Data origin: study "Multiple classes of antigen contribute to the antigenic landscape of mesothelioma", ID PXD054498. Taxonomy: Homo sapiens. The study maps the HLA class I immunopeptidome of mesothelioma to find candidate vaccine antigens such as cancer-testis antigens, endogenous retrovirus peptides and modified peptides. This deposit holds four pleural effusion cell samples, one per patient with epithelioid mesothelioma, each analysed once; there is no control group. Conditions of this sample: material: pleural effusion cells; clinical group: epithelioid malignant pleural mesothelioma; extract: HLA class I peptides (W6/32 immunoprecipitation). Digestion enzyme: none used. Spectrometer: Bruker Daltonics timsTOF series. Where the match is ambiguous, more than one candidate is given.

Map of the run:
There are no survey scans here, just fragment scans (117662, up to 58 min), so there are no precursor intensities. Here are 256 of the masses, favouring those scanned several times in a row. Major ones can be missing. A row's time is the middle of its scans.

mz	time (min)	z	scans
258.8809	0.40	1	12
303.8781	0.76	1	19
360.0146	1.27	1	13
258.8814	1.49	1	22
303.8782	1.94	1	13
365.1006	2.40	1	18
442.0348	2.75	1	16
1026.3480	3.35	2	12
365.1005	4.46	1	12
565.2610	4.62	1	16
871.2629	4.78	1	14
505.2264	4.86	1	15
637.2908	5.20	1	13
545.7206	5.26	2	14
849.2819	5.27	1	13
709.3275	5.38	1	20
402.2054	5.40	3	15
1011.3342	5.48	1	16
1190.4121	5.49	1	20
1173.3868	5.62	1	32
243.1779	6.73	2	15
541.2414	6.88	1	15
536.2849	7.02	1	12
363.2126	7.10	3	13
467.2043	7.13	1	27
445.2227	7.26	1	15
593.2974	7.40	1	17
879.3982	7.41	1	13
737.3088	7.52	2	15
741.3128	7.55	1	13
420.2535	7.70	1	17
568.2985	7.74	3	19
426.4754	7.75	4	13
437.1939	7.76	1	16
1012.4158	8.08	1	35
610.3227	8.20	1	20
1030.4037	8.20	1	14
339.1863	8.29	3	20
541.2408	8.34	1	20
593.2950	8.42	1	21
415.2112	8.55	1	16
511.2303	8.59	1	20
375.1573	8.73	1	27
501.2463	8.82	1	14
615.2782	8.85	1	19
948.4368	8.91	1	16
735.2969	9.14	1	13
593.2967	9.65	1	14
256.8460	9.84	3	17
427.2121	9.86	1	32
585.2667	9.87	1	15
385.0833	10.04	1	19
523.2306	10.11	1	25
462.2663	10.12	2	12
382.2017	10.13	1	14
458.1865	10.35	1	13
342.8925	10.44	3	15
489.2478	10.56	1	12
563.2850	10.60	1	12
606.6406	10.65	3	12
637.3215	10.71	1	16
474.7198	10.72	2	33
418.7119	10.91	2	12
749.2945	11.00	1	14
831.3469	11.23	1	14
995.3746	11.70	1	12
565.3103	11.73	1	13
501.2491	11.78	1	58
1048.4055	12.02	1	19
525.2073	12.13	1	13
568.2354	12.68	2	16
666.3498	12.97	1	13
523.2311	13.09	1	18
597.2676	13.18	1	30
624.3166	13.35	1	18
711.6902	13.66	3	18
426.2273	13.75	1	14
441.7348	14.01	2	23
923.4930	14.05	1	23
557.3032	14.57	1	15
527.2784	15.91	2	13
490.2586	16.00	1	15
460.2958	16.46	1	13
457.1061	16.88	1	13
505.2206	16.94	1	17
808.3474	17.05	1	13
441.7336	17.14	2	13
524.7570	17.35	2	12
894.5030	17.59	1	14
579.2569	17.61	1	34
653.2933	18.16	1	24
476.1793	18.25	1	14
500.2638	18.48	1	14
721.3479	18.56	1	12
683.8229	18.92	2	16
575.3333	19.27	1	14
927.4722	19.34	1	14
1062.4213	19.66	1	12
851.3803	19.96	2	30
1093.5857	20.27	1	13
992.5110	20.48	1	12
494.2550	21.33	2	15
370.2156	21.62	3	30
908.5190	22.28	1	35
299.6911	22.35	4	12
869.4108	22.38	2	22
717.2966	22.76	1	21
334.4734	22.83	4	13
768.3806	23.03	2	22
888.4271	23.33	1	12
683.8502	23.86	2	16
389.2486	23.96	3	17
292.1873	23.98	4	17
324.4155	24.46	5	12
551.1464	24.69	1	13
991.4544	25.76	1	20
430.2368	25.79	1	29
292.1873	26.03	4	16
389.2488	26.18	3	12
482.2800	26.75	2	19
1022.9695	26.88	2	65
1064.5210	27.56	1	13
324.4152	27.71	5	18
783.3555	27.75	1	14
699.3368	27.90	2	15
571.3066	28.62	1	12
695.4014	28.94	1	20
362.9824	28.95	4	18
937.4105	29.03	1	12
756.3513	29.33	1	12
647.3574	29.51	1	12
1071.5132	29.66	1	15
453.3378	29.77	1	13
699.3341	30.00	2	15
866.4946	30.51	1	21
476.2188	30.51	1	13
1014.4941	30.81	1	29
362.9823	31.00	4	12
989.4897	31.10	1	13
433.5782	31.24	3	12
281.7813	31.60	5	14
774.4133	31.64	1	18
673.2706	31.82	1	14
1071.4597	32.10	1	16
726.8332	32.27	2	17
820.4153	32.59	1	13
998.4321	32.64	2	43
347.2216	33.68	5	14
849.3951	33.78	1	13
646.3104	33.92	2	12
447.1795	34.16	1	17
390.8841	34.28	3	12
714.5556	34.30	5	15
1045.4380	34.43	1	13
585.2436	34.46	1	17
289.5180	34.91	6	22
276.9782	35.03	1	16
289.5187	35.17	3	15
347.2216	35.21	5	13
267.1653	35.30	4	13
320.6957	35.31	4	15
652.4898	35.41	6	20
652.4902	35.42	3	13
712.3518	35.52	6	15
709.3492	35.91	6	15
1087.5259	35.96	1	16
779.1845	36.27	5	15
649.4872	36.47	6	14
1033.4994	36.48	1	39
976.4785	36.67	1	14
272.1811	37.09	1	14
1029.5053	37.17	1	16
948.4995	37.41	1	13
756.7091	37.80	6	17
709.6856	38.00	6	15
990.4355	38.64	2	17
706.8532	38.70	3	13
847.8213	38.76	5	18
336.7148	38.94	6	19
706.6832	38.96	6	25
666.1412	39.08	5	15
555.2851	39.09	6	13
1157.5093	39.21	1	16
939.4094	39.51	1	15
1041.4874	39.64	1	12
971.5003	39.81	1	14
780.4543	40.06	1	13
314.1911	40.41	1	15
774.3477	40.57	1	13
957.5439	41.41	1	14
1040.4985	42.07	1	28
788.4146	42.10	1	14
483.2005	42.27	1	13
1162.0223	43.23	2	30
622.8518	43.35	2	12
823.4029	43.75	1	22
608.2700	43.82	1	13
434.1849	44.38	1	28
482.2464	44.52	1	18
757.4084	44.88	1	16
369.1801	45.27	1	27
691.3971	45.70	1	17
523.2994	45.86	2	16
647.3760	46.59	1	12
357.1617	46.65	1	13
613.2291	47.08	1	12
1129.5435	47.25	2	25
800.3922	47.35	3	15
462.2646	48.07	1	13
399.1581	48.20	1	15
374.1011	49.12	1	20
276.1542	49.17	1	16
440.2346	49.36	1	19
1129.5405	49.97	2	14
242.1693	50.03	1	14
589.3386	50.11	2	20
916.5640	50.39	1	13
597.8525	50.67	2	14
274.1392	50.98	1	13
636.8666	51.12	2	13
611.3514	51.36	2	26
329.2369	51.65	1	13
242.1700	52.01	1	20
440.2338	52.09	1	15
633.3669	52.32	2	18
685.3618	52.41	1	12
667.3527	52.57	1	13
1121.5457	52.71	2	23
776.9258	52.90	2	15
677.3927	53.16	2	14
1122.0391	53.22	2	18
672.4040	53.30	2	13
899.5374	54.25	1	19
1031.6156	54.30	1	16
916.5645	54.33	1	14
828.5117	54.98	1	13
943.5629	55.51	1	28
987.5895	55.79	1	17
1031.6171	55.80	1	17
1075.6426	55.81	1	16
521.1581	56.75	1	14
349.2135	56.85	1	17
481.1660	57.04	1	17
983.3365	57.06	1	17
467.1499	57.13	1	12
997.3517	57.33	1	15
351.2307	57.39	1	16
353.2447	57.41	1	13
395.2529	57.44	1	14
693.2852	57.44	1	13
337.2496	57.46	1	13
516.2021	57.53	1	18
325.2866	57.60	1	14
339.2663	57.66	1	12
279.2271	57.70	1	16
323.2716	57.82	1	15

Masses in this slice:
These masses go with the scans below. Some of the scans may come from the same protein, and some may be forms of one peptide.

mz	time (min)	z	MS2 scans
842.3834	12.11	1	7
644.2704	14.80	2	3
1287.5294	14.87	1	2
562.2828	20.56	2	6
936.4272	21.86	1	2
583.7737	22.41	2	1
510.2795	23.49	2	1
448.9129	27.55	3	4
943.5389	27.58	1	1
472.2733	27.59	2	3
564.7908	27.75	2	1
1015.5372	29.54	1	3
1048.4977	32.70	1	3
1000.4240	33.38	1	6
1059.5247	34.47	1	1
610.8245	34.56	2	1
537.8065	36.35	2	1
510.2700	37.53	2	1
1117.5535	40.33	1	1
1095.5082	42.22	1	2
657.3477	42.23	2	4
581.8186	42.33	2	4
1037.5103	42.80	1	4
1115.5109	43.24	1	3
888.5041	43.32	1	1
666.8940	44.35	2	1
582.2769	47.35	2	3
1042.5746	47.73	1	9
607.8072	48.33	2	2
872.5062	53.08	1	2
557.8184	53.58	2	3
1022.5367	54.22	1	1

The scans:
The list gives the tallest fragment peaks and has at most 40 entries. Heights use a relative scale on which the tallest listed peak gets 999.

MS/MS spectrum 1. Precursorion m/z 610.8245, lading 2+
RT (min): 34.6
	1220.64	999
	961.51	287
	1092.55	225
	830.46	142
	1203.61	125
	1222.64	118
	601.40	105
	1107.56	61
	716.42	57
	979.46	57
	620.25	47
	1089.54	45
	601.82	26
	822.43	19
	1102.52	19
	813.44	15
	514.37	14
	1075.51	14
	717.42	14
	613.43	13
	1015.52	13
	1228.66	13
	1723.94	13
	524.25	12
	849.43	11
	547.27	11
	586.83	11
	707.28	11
Fragment matches: precursor (1220.64); y8 (961.51); y9 (1092.55); y7 (830.46); y5 (601.40); y6 (716.42); b5 (620.25); b9 (1089.54); precursor-18^2+ (601.82); y7-17 (813.44); y4 (514.37); y9-17 (1075.51); y6 M+1 (717.42); b6 (707.28)
Likeliest peptide: KMMNDSILRL (confidence 0.99)

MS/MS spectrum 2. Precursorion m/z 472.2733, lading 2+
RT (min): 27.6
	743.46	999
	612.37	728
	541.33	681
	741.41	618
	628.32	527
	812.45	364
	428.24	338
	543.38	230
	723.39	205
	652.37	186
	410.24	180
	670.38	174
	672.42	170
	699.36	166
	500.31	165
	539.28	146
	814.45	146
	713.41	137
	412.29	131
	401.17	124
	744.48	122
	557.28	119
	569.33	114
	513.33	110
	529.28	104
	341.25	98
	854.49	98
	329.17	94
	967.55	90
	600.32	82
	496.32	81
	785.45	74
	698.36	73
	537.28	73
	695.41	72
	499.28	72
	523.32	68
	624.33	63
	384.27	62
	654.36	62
Fragment matches: y7 (743.46); b7 (741.41); b6 (628.32); b8 (812.45); y8-17^2+ (428.24); y5 (543.38); b7-18 (723.39); y6 (672.42); a7 (713.41); KVLA internal (412.29); b4 (401.17); KVL internal (341.25); y8-18 (854.49); AEK internal (329.17); a6 (600.32)
Likeliest peptide: AEAEKVLAL (confidence 0.99)

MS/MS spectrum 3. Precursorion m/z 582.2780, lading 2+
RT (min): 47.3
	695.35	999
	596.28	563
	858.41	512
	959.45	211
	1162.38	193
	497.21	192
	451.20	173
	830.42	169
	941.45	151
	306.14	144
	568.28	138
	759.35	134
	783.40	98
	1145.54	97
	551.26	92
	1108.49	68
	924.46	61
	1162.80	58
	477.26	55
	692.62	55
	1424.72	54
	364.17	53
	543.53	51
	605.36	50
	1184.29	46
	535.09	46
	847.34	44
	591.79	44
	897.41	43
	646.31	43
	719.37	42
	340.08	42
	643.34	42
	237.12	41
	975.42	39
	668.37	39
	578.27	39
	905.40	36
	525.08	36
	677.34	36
Fragment matches: b6 (695.35); b5 (596.28); b7 (858.41); b8 (959.45); b4 (497.21); y3-18 (451.20); a7 (830.42); b8-18 (941.45); y2 (306.14); y4 (568.28); b3-18 (364.17); b5-18 (578.27); b6-18 (677.34)
Likeliest peptide: HLMDVVYTW (confidence 0.99)

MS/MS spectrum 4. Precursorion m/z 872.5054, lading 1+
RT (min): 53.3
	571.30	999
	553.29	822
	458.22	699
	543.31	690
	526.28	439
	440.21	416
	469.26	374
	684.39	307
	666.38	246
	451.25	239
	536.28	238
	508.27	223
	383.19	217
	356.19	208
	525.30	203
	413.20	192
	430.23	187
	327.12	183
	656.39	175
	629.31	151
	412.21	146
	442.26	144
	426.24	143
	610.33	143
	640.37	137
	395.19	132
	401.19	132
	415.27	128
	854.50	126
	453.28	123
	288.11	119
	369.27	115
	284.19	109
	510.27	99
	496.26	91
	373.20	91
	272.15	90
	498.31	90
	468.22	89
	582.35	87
Fragment matches: b6 (571.30); b6-18 (553.29); b5 (458.22); a6 (543.31); b5-18 (440.21); b7 (684.39); b7-18 (666.38); b4-18 (383.19); a5 (430.23); a7 (656.39); b4 (401.19); y4 (415.27); precursor-18 (854.50); b3 (288.11); y3-18 (284.19); a4 (373.20)
Likeliest peptide: GETLGIIGL (confidence 0.95)

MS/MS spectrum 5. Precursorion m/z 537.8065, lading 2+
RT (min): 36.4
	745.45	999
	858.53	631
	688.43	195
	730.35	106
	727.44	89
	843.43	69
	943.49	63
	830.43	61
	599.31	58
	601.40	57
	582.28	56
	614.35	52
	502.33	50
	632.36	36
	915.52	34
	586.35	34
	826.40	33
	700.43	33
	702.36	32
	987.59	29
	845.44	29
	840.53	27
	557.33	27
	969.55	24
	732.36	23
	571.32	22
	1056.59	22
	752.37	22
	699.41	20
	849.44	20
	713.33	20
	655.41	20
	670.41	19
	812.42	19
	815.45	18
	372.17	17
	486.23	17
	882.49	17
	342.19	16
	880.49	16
Fragment matches: y7 (745.45); y8 (858.53); y6 (688.43); y7-18 (727.44); b9 (943.49); b8 (830.43); y5 (601.40); y4 (502.33); a9 (915.52); y9 (987.59); y8-18 (840.53); y9-18 (969.55); y6-18 (670.41); b8-18 (812.42)
Likeliest peptide: SELGSVRTLL (confidence 0.99)

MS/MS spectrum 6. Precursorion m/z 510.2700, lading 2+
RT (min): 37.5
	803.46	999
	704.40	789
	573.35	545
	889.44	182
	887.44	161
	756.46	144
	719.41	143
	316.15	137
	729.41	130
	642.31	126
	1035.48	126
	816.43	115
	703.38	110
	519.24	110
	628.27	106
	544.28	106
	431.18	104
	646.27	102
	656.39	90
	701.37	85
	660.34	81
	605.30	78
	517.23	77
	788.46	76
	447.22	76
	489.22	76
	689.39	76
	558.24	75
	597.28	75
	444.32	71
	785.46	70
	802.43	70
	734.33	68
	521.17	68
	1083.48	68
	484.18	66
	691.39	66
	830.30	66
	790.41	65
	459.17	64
Fragment matches: y7 (803.46); y6 (704.40); y5 (573.35); b3 (316.15); y4 (444.32); y7-18 (785.46)
Likeliest peptide: SEVMEALKL (confidence 0.99)

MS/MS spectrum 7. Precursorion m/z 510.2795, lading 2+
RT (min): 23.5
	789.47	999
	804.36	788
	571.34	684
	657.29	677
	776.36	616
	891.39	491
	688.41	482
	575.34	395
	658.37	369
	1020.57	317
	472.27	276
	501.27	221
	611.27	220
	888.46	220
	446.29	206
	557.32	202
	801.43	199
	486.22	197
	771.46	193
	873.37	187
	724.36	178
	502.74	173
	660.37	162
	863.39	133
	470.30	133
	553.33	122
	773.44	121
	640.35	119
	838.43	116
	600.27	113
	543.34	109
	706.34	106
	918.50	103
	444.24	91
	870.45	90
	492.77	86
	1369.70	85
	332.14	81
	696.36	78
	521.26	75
Fragment matches: y7 (789.47); y6 (688.41); y5 (575.34); TLEK internal (472.27); precursor-18^2+ (501.27); b8 (888.46); y4 (446.29); y5-18 (557.32); b7 (801.43); y7-18 (771.46); LEKV internal (470.30); a7 (773.44); y8 (918.50); EKVS internal (444.24); b8-18 (870.45); b3 (332.14)
Likeliest peptide: TETLEKVSI (confidence 0.99)

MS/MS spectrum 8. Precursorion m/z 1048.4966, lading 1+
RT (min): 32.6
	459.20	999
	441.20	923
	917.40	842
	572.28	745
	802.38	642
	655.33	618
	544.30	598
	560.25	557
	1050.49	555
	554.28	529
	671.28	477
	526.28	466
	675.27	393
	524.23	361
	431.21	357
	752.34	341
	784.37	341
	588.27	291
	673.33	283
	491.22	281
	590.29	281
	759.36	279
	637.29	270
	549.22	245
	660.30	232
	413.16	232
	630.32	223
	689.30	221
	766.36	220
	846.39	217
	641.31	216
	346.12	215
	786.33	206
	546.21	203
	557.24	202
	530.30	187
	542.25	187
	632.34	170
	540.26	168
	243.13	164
Fragment matches: b4 (459.20); b4-18 (441.20); b8 (917.40); b5 (572.28); b7 (802.38); b6-18 (655.33); a5 (544.30); b5-18 (554.28); a4 (431.21); b7-18 (784.37); b6 (673.33); y5 (590.29); EES internal (346.12); b2 (243.13)
Likeliest peptide: IEESITEDL (confidence 0.99)

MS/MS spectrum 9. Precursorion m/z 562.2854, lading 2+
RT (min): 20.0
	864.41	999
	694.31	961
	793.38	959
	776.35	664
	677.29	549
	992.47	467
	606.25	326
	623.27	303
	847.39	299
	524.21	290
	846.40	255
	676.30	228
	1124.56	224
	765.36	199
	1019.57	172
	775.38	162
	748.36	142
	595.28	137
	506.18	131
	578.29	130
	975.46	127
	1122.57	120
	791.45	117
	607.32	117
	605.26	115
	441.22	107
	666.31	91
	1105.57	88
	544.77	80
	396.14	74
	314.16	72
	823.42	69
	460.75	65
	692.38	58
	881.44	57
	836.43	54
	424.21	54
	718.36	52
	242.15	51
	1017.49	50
Fragment matches: b8 (864.41); b6 (694.31); b7 (793.38); b7-17 (776.35); b6-17 (677.29); b9 (992.47); b5-17 (606.25); b5 (623.27); b8-17 (847.39); b4 (524.21); b8-18 (846.40); b6-18 (676.30); a5 (595.28); b5-18 (605.26); a6 (666.31); EEH internal (396.14); a8 (836.43); y2-18 (242.15)
Likeliest peptide: QEEHVAVAQL (confidence 0.99)

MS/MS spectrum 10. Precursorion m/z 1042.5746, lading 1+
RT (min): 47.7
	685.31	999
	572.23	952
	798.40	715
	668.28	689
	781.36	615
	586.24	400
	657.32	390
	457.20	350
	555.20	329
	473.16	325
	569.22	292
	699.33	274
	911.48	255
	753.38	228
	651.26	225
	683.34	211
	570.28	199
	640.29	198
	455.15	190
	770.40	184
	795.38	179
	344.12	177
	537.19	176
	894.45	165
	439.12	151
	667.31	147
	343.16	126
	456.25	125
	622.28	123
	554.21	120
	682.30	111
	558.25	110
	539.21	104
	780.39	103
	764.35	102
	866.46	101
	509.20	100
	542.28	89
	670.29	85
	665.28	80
Fragment matches: b6 (685.31); b5 (572.23); b7 (798.40); b6-17 (668.28); b7-17 (781.36); a6 (657.32); b4 (457.20); b5-17 (555.20); ENND internal (473.16); b8 (911.48); a7 (770.40); NND internal (344.12); b8-17 (894.45); b3 (343.16); NDII internal (456.25); b5-18 (554.21); b7-18 (780.39)
Likeliest peptide: VENNDIIIL (confidence 0.99)

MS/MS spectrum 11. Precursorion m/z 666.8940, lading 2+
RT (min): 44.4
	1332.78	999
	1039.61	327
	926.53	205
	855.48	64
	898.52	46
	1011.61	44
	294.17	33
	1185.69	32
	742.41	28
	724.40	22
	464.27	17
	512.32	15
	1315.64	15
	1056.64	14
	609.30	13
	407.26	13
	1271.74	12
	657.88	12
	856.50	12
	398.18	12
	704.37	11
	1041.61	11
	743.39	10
Fragment matches: precursor (1332.78); b9 (1039.61); b8 (926.53); b7 (855.48); a8 (898.52); a9 (1011.61); y2 (294.17); b6 (742.41); b6-18 (724.40); b4 (512.32); y3 (407.26); precursor-18^2+ (657.88)
Likeliest peptide: RIIEETLALKF (confidence 0.99)

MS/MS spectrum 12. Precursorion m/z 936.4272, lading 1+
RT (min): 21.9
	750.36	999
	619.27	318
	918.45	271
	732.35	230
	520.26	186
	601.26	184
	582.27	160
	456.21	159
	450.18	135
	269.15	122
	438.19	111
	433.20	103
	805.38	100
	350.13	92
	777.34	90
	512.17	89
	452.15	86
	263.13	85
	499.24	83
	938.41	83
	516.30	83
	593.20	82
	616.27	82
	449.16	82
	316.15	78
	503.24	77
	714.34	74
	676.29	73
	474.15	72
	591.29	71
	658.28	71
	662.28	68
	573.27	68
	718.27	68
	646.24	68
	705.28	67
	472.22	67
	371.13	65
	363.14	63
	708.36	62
Fragment matches: y7 (750.36); b6 (619.27); y7-18 (732.35); b6-18 (601.26); y5 (582.27); b5 (456.21); b5-18 (438.19); YGE internal (350.13); b7 (676.29); b7-18 (658.28)
Likeliest peptide: GEPATYGEL (confidence 0.99)

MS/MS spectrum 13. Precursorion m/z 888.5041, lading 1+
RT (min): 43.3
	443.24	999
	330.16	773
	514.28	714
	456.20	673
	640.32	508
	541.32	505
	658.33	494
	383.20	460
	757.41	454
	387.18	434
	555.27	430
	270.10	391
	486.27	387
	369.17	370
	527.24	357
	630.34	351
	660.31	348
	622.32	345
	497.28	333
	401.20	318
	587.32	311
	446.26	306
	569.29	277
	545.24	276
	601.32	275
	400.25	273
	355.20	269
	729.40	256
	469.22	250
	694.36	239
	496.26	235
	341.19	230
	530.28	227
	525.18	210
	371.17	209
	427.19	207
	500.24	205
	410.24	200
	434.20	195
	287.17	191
Fragment matches: b4 (443.24); b3 (330.16); b5 (514.28); b7-18 (640.32); y6-18 (541.32); b7 (658.33); b8 (757.41); a7 (630.34); y5 (446.26); b6 (601.32); b5-18 (496.26)
Likeliest peptide: SELLASGVL (confidence 0.95)

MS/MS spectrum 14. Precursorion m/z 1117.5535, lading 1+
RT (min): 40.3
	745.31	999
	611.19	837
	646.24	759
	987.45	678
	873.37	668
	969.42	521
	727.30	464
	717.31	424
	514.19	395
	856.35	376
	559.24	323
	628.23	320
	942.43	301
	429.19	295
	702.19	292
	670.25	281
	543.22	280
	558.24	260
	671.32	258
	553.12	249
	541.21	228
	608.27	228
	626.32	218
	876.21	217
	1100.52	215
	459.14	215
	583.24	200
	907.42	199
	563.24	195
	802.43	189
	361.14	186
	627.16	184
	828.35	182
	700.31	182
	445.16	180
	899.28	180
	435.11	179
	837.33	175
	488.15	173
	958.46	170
Fragment matches: b6 (745.31); b5 (646.24); b7 (873.37); b8-17 (969.42); b6-18 (727.30); a6 (717.31); b4-18 (514.19); b7-17 (856.35); b5-18 (628.23); precursor-17 (1100.52); y7 (802.43); b3 (445.16)
Likeliest peptide: WEESNVQIL (confidence 0.99)

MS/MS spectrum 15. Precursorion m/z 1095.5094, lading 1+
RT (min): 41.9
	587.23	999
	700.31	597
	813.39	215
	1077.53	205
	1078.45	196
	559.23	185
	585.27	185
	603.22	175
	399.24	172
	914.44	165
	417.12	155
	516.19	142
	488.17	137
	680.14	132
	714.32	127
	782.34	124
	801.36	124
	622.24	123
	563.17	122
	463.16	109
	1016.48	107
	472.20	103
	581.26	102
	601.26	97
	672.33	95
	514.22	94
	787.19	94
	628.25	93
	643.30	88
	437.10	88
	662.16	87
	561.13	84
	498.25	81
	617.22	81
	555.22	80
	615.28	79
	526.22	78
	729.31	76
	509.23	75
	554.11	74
Fragment matches: b6 (587.23); b7 (700.31); b8 (813.39); a6 (559.23); b9 (914.44); b4 (417.12); b5 (516.19)
Likeliest peptide: DADDVAILTY (confidence 0.99)

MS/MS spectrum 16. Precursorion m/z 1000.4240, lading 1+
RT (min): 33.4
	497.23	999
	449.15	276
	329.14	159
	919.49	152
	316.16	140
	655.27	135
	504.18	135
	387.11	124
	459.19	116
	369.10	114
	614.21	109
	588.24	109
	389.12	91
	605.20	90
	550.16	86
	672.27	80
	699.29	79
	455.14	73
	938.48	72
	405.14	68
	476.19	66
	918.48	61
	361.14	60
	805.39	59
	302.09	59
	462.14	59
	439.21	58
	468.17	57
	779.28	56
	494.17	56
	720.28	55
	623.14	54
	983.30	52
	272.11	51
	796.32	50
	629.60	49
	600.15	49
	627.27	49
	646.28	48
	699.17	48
Fragment matches: y4 (497.23); y2 (329.14); PAF internal (316.16); b5 (504.18); b4-18 (387.11); b7 (672.27); a5 (476.19)
Likeliest peptide: DSDSVPAFY (confidence 0.90)

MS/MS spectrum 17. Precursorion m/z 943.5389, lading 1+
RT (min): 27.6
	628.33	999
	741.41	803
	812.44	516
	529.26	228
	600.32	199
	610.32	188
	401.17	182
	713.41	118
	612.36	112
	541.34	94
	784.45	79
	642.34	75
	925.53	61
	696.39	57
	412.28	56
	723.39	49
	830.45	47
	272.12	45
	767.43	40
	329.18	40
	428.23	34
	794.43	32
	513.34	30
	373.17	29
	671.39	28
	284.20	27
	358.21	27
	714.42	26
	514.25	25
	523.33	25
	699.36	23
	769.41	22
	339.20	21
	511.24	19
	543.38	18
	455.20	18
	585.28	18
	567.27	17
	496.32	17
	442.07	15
The same neutral mass as scan 2, in a different charge state and at about the same time. The peaks in common include that scan's b4, b6, b7, b8 and y5.
Fragment matches: b6 (628.33); b7 (741.41); b8 (812.44); b5 (529.26); a6 (600.32); b6-18 (610.32); b4 (401.17); a7 (713.41); a8 (784.45); precursor-18 (925.53); KVLA internal (412.28); b3 (272.12); AEK internal (329.18); b8-18 (794.43); a4 (373.17); VLA internal (284.20); a7 M+1 (714.42); b5-18 (511.24); y5 (543.38)
Likeliest peptide: AEAEKVLAL (confidence 0.99)

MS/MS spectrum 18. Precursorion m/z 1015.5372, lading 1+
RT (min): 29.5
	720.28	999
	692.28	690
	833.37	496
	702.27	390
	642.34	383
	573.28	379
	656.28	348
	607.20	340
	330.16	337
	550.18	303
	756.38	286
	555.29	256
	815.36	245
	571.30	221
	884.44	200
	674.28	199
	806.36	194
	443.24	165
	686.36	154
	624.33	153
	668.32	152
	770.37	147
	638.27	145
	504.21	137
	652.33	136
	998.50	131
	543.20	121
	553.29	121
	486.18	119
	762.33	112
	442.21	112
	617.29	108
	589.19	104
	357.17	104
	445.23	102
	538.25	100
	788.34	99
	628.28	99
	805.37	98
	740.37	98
Fragment matches: b6 (642.34); y5 (573.28); b3 (330.16); b7 (756.38); b5 (571.30); b8 (884.44); b4 (443.24); y6 (686.36); b6-18 (624.33); precursor-17 (998.50); b5-18 (553.29); y4 (445.23)
Likeliest peptide: SEILQANQL (confidence 0.98)

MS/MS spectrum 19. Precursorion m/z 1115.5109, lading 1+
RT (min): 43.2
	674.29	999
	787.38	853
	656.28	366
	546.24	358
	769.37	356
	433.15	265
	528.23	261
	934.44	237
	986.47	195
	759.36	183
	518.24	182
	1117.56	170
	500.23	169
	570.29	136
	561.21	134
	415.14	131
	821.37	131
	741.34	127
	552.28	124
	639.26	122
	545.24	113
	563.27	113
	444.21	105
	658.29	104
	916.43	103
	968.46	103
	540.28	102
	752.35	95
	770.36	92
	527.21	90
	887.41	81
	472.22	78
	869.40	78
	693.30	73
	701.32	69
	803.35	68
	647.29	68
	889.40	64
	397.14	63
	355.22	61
Fragment matches: b6 (674.29); b7 (787.38); b6-18 (656.28); b5 (546.24); b7-18 (769.37); b4 (433.15); b5-18 (528.23); b8 (934.44); y8 (986.47); a5 (518.24); y4 (570.29); b4-18 (415.14); y4-18 (552.28); SDIQ internal (444.21); b8-18 (916.43); y8-18 (968.46); b7-17 (770.36)
Likeliest peptide: ETSDIQIFY (confidence 0.99)

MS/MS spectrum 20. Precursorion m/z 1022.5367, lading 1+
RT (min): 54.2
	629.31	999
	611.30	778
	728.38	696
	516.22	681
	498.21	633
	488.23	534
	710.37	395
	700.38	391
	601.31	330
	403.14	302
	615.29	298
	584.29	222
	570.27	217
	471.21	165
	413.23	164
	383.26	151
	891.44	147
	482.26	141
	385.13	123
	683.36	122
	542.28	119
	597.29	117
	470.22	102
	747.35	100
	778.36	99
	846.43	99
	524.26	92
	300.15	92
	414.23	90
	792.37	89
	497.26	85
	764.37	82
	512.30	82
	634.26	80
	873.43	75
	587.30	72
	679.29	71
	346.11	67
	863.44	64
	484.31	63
Fragment matches: b6 (629.31); b6-18 (611.30); b7 (728.38); b5 (516.22); b5-18 (498.21); a5 (488.23); b7-18 (710.37); a7 (700.38); a6 (601.31); b4 (403.14); EGLL internal (413.23); GLLV internal (383.26); b8 (891.44); b4-18 (385.13); EGL internal (300.15); b8-18 (873.43); b3 (346.11); a8 (863.44)
Likeliest peptide: SEEGLLVYL (confidence 0.85); EASDILYVI (confidence 0.10)

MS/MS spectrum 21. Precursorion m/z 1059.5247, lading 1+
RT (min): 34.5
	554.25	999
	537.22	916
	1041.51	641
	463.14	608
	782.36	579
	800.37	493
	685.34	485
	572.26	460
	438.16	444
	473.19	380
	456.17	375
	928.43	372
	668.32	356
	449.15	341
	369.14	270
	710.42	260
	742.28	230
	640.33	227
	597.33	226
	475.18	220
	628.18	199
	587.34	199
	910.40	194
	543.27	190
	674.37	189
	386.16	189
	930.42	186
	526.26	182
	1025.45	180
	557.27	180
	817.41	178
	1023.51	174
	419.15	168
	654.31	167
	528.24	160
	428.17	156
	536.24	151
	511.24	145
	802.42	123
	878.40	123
Fragment matches: b5-18 (554.25); precursor-18 (1041.51); b7-18 (782.36); b7 (800.37); b6 (685.34); b5 (572.26); b4 (473.19); b4-17 (456.17); b8 (928.43); b6-17 (668.32); y5 (587.34); y6 (674.37); b3 (386.16); y7 (802.42)
Likeliest peptide: QEQSVLDQL (confidence 0.99)

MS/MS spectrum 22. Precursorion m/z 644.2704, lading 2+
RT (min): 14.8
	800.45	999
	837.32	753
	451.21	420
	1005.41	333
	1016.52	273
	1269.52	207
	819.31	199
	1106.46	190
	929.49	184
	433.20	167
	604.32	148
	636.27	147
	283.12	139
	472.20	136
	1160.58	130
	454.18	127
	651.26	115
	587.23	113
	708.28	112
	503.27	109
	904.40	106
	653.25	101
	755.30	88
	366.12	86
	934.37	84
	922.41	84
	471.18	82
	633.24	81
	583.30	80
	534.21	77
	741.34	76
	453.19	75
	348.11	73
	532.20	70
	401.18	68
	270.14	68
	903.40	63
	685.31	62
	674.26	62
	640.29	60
Fragment matches: b8 (837.32); y4 (451.21); b10 (1005.41); b8-18 (819.31); b11 (1106.46); y4-18 (433.20); y2 (283.12); PSTGE internal (472.20); b6 (651.26); b7 (708.28); y9-18 (904.40); b3 (366.12); b9 (934.37); y9 (922.41); b6-18 (633.24); b3-18 (348.11); b5-18 (532.20); PAT internal (270.14)
Likeliest peptide: YSDPSTGEPATY (confidence 0.99)

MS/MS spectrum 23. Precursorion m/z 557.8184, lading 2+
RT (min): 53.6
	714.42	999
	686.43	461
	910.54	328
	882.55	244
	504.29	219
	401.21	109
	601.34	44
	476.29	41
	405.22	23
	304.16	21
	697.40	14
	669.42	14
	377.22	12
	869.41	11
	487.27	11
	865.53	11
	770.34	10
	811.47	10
Fragment matches: b6 (714.42); a6 (686.43); b8 (910.54); a8 (882.55); b4 (504.29); y3 (401.21); b5 (601.34); a4 (476.29); b3 (405.22); y2 (304.16); b6-17 (697.40); a3 (377.22); b4-17 (487.27); b7 (811.47)
Likeliest peptide: RTFVPIPVW (confidence 0.99)

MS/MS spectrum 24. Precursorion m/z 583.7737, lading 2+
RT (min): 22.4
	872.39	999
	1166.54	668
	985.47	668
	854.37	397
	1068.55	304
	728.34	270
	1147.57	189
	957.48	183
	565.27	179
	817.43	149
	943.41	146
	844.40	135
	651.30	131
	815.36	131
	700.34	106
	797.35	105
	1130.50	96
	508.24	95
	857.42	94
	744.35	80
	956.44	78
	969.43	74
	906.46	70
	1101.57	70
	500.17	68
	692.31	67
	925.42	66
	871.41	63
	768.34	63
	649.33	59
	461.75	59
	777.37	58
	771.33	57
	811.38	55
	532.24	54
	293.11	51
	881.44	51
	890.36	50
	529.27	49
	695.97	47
Fragment matches: b9 (872.39); precursor (1166.54); b10 (985.47); b9-18 (854.37); b7 (728.34); a10 (957.48); b6 (565.27); a9 (844.40); b8 (815.36); a7 (700.34); b8-18 (797.35); b5 (508.24)
Likeliest peptide: ALDHAGYSGLY (confidence 0.99)

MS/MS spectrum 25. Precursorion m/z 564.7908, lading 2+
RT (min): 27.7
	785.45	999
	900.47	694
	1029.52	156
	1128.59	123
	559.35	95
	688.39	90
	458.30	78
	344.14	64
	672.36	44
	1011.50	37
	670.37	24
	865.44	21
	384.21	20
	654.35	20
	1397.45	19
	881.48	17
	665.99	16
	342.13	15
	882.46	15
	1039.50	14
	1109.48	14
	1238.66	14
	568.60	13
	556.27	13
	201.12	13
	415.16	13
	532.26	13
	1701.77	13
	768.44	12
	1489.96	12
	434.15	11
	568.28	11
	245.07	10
Fragment matches: y7 (785.45); y8 (900.47); y9 (1029.52); precursor (1128.59); y5 (559.35); y6 (688.39); y4 (458.30); b3 (344.14); y9-18 (1011.50); y6-18 (670.37); y7-18^2+ (384.21); PETGLR internal (654.35); EDP internal (342.13); y8-18 (882.46); precursor-17^2+ (556.27); ED internal (245.07)
Likeliest peptide: VEDPETGLRL (confidence 0.99)

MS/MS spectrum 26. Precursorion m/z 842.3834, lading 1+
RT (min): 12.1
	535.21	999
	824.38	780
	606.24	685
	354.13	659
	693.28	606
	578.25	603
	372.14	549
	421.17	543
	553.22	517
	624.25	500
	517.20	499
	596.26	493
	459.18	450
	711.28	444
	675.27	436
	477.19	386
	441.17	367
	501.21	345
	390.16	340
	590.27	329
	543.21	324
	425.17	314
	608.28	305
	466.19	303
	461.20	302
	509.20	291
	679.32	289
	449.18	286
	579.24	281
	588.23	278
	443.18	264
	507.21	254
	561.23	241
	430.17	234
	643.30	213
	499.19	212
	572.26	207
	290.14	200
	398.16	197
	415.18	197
Fragment matches: b6-18 (535.21); precursor-18 (824.38); b7-18 (606.24); b8-18 (693.28); b6 (553.22); b7 (624.25); a7 (596.26); b8 (711.28); y7-18 (590.27); y7 (608.28); b5 (466.19); y8 (679.32)
Likeliest peptide: YASGSSASL (confidence 0.99)

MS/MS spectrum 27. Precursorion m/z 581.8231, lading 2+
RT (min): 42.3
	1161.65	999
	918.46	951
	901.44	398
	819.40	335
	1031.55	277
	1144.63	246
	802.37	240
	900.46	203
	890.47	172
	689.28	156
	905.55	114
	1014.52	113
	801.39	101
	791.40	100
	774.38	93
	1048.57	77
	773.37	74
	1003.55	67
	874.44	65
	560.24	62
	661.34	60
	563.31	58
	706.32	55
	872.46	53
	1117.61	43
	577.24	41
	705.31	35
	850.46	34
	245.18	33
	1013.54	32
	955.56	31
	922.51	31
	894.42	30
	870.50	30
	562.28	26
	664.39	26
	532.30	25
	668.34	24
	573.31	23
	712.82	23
Fragment matches: b7 (918.46); b7-17 (901.44); b6 (819.40); b8 (1031.55); b6-17 (802.37); b7-18 (900.46); a7 (890.47); b5-17 (689.28); y7 (905.55); b8-17 (1014.52); b6-18 (801.39); a6 (791.40); a8 (1003.55); b4-17 (560.24); b5 (706.32); y2 (245.18); b8-18 (1013.54); precursor-17^2+ (573.31)
Likeliest peptide: QEYRELVLL (confidence 0.99)

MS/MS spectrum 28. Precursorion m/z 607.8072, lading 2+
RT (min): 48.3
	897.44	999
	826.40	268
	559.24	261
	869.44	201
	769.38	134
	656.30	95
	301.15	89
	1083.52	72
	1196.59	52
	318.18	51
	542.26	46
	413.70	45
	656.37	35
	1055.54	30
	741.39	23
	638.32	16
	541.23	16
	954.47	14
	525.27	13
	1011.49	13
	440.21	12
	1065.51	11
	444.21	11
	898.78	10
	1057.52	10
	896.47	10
Fragment matches: b9 (897.44); b8 (826.40); b5 (559.24); a9 (869.44); b7 (769.38); b6 (656.30); b10 (1083.52); y2 (318.18); b10^2+ (542.26); b8^2+ (413.70); y6 (656.37); a7 (741.39); b5-18 (541.23); PLGAW internal (525.27); b9-18^2+ (440.21); b10-18 (1065.51); b4 (444.21)
Likeliest peptide: RESADPLGAWL (confidence 0.99)

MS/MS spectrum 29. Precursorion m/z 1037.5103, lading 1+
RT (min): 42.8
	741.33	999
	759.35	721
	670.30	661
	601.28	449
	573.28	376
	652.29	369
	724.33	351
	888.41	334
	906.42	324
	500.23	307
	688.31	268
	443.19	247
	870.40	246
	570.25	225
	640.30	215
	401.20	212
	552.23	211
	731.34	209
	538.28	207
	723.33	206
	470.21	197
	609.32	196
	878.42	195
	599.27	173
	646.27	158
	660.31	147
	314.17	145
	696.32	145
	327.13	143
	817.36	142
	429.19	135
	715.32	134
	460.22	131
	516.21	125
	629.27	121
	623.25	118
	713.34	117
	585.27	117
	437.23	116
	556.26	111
Fragment matches: b8-18 (741.33); b8 (759.35); b7-18 (670.30); b6 (601.28); a6 (573.28); b9-18 (888.41); b9 (906.42); b5 (500.23); b7 (688.31); a4 (401.20); a8 (731.34); y5 (538.28); y6 (609.32); a9 (878.42); a7 (660.31); LEA internal (314.17); b4 (429.19); y4 (437.23)
Likeliest peptide: GELEATSAFL (confidence 0.99)

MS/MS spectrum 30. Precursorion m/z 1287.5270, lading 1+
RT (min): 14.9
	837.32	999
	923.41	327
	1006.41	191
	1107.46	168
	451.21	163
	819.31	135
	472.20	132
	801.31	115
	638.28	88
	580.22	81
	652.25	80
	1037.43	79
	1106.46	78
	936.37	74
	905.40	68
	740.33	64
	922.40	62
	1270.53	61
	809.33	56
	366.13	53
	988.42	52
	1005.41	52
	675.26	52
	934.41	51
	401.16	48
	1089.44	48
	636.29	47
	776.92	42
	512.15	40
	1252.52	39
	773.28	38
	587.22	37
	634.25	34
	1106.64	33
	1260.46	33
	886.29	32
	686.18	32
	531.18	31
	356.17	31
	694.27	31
Same neutral mass as scan 22, at another charge and at about the same time. Shared peaks include that scan's b3, b8, b10, b11, y4 and y9.
Fragment matches: b8 (837.32); y4 (451.21); b8-18 (819.31); PSTGE internal (472.20); y10 (1037.43); b11 (1106.46); y9 (922.40); precursor-17 (1270.53); a8 (809.33); b3 (366.13); b10 (1005.41); DPST internal (401.16)
Likeliest peptide: YSDPSTGEPATY (confidence 0.99)

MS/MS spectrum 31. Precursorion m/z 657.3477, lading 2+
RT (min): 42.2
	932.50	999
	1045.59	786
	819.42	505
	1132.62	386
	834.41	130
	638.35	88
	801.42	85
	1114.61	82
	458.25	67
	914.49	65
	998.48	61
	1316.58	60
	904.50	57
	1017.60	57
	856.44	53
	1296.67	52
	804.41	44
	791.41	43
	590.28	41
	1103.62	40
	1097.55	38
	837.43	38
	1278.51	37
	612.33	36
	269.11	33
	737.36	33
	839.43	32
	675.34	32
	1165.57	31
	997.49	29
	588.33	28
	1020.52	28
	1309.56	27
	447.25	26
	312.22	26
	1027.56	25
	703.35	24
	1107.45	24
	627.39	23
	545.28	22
Fragment matches: b8 (932.50); b9 (1045.59); b7 (819.42); b10 (1132.62); b6-18 (638.35); b10-18 (1114.61); b8-18 (914.49); a8 (904.50); a9 (1017.60); y7 (856.44); PTYIL internal (588.33)
Likeliest peptide: KTLDPTYILSY (confidence 0.99)

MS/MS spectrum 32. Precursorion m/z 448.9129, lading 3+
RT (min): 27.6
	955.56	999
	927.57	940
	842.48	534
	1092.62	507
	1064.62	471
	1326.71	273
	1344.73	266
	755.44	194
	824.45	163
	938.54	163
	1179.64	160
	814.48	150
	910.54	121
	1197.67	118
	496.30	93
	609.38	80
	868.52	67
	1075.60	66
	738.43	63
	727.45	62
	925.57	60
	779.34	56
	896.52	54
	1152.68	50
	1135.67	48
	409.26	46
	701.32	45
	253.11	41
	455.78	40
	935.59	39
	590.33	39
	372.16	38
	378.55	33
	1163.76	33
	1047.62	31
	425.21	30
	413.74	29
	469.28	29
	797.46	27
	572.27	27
Fragment matches: b8 (955.56); a8 (927.57); b7 (842.48); b9 (1092.62); a9 (1064.62); precursor (1344.73); b6 (755.44); b7-18 (824.45); b8-17 (938.54); b10 (1179.64); a7 (814.48); b4-17 (496.30); b5-17 (609.38); b9-17 (1075.60); b6-17 (738.43); a6 (727.45); b3-17 (409.26); y6-18 (701.32); y2 (253.11); b10^2+ (590.33); y3-18 (372.16); SLHS internal (425.21); b8-18^2+ (469.28); y5-18 (572.27)
Likeliest peptide: RLRSLESLHSF (confidence 0.99)

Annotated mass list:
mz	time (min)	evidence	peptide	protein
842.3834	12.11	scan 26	YASGSSASL	PLEC
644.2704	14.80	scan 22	YSDPSTGEPATY	PLEC
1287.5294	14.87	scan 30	YSDPSTGEPATY	PLEC
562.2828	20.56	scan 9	QEEHVAVAQL	PLEC
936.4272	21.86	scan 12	GEPATYGEL	PLEC
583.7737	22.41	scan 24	ALDHAGYSGLY	RIGI
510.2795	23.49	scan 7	TETLEKVSI	PLEC
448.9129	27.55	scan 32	RLRSLESLHSF	PLEC
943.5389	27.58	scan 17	AEAEKVLAL	PLEC
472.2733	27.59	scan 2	AEAEKVLAL	PLEC
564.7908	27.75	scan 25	VEDPETGLRL	PLEC
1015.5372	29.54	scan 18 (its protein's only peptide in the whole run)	SEILQANQL	TBC1D23 (rests on one peptide)
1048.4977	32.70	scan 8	IEESITEDL	MTREX
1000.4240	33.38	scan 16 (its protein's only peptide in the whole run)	DSDSVPAFY	CDKN1C (rests on one peptide)
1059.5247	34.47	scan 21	QEQSVLDQL	PLEC
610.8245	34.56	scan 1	KMMNDSILRL	RIGI
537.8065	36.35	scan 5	SELGSVRTLL	PLEC
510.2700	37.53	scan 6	SEVMEALKL	PCMTD1
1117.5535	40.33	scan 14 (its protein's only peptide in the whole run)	WEESNVQIL	ZFC3H1 (rests on one peptide)
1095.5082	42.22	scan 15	DADDVAILTY	TERF2IP
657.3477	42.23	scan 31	KTLDPTYILSY	RIGI
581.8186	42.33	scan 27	QEYRELVLL	PLEC
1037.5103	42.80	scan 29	GELEATSAFL	TERF2IP
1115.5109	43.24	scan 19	ETSDIQIFY	RIGI
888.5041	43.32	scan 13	SELLASGVL	PLEC
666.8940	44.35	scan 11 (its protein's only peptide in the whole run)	RIIEETLALKF	ARPC2 (rests on one peptide)
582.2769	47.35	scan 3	HLMDVVYTW	MTREX
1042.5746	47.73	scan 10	VENNDIIIL	RIGI
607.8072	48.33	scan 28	RESADPLGAWL	PLEC
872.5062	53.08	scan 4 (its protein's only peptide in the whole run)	GETLGIIGL	CTBP1 (rests on one peptide)
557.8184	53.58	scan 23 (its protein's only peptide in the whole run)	RTFVPIPVW	RNFT1 (rests on one peptide)
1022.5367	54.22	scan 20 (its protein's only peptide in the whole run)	SEEGLLVYL	UBE3C (rests on one peptide)

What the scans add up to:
- Scans 1, 10, 19, 24 and 31: 5 peptides of Antiviral innate immune response receptor RIG-I (RIGI, O95786). These scans cover residues 18-28, 76-86, 205-213, 338-346 and 759-768 of its 925 residues.
- Scans 2, 5, 7, 9, 12, 13, 17, 21, 22, 25, 26, 27, 28, 30 and 32: 13 peptides of Plectin (PLEC, Q15149). These scans cover residues 419-427, 748-758, 1182-1190, 1350-1360, 1734-1743, 2208-2216, 3318-3332, 3452-3460, 3479-3488, 3668-3677, 4423-4431 and 4668-4676 of its 4684 residues.
- Scans 3 and 8: 2 peptides of Exosome RNA helicase MTR4 (MTREX, P42285). These scans cover residues 82-90 and 965-973 of its 1042 residues.
- Scans 15 and 29: 2 peptides of Telomeric repeat-binding factor 2-interacting protein 1 (TERF2IP, Q9NYB0). These scans cover residues 138-147 and 341-350 of its 399 residues.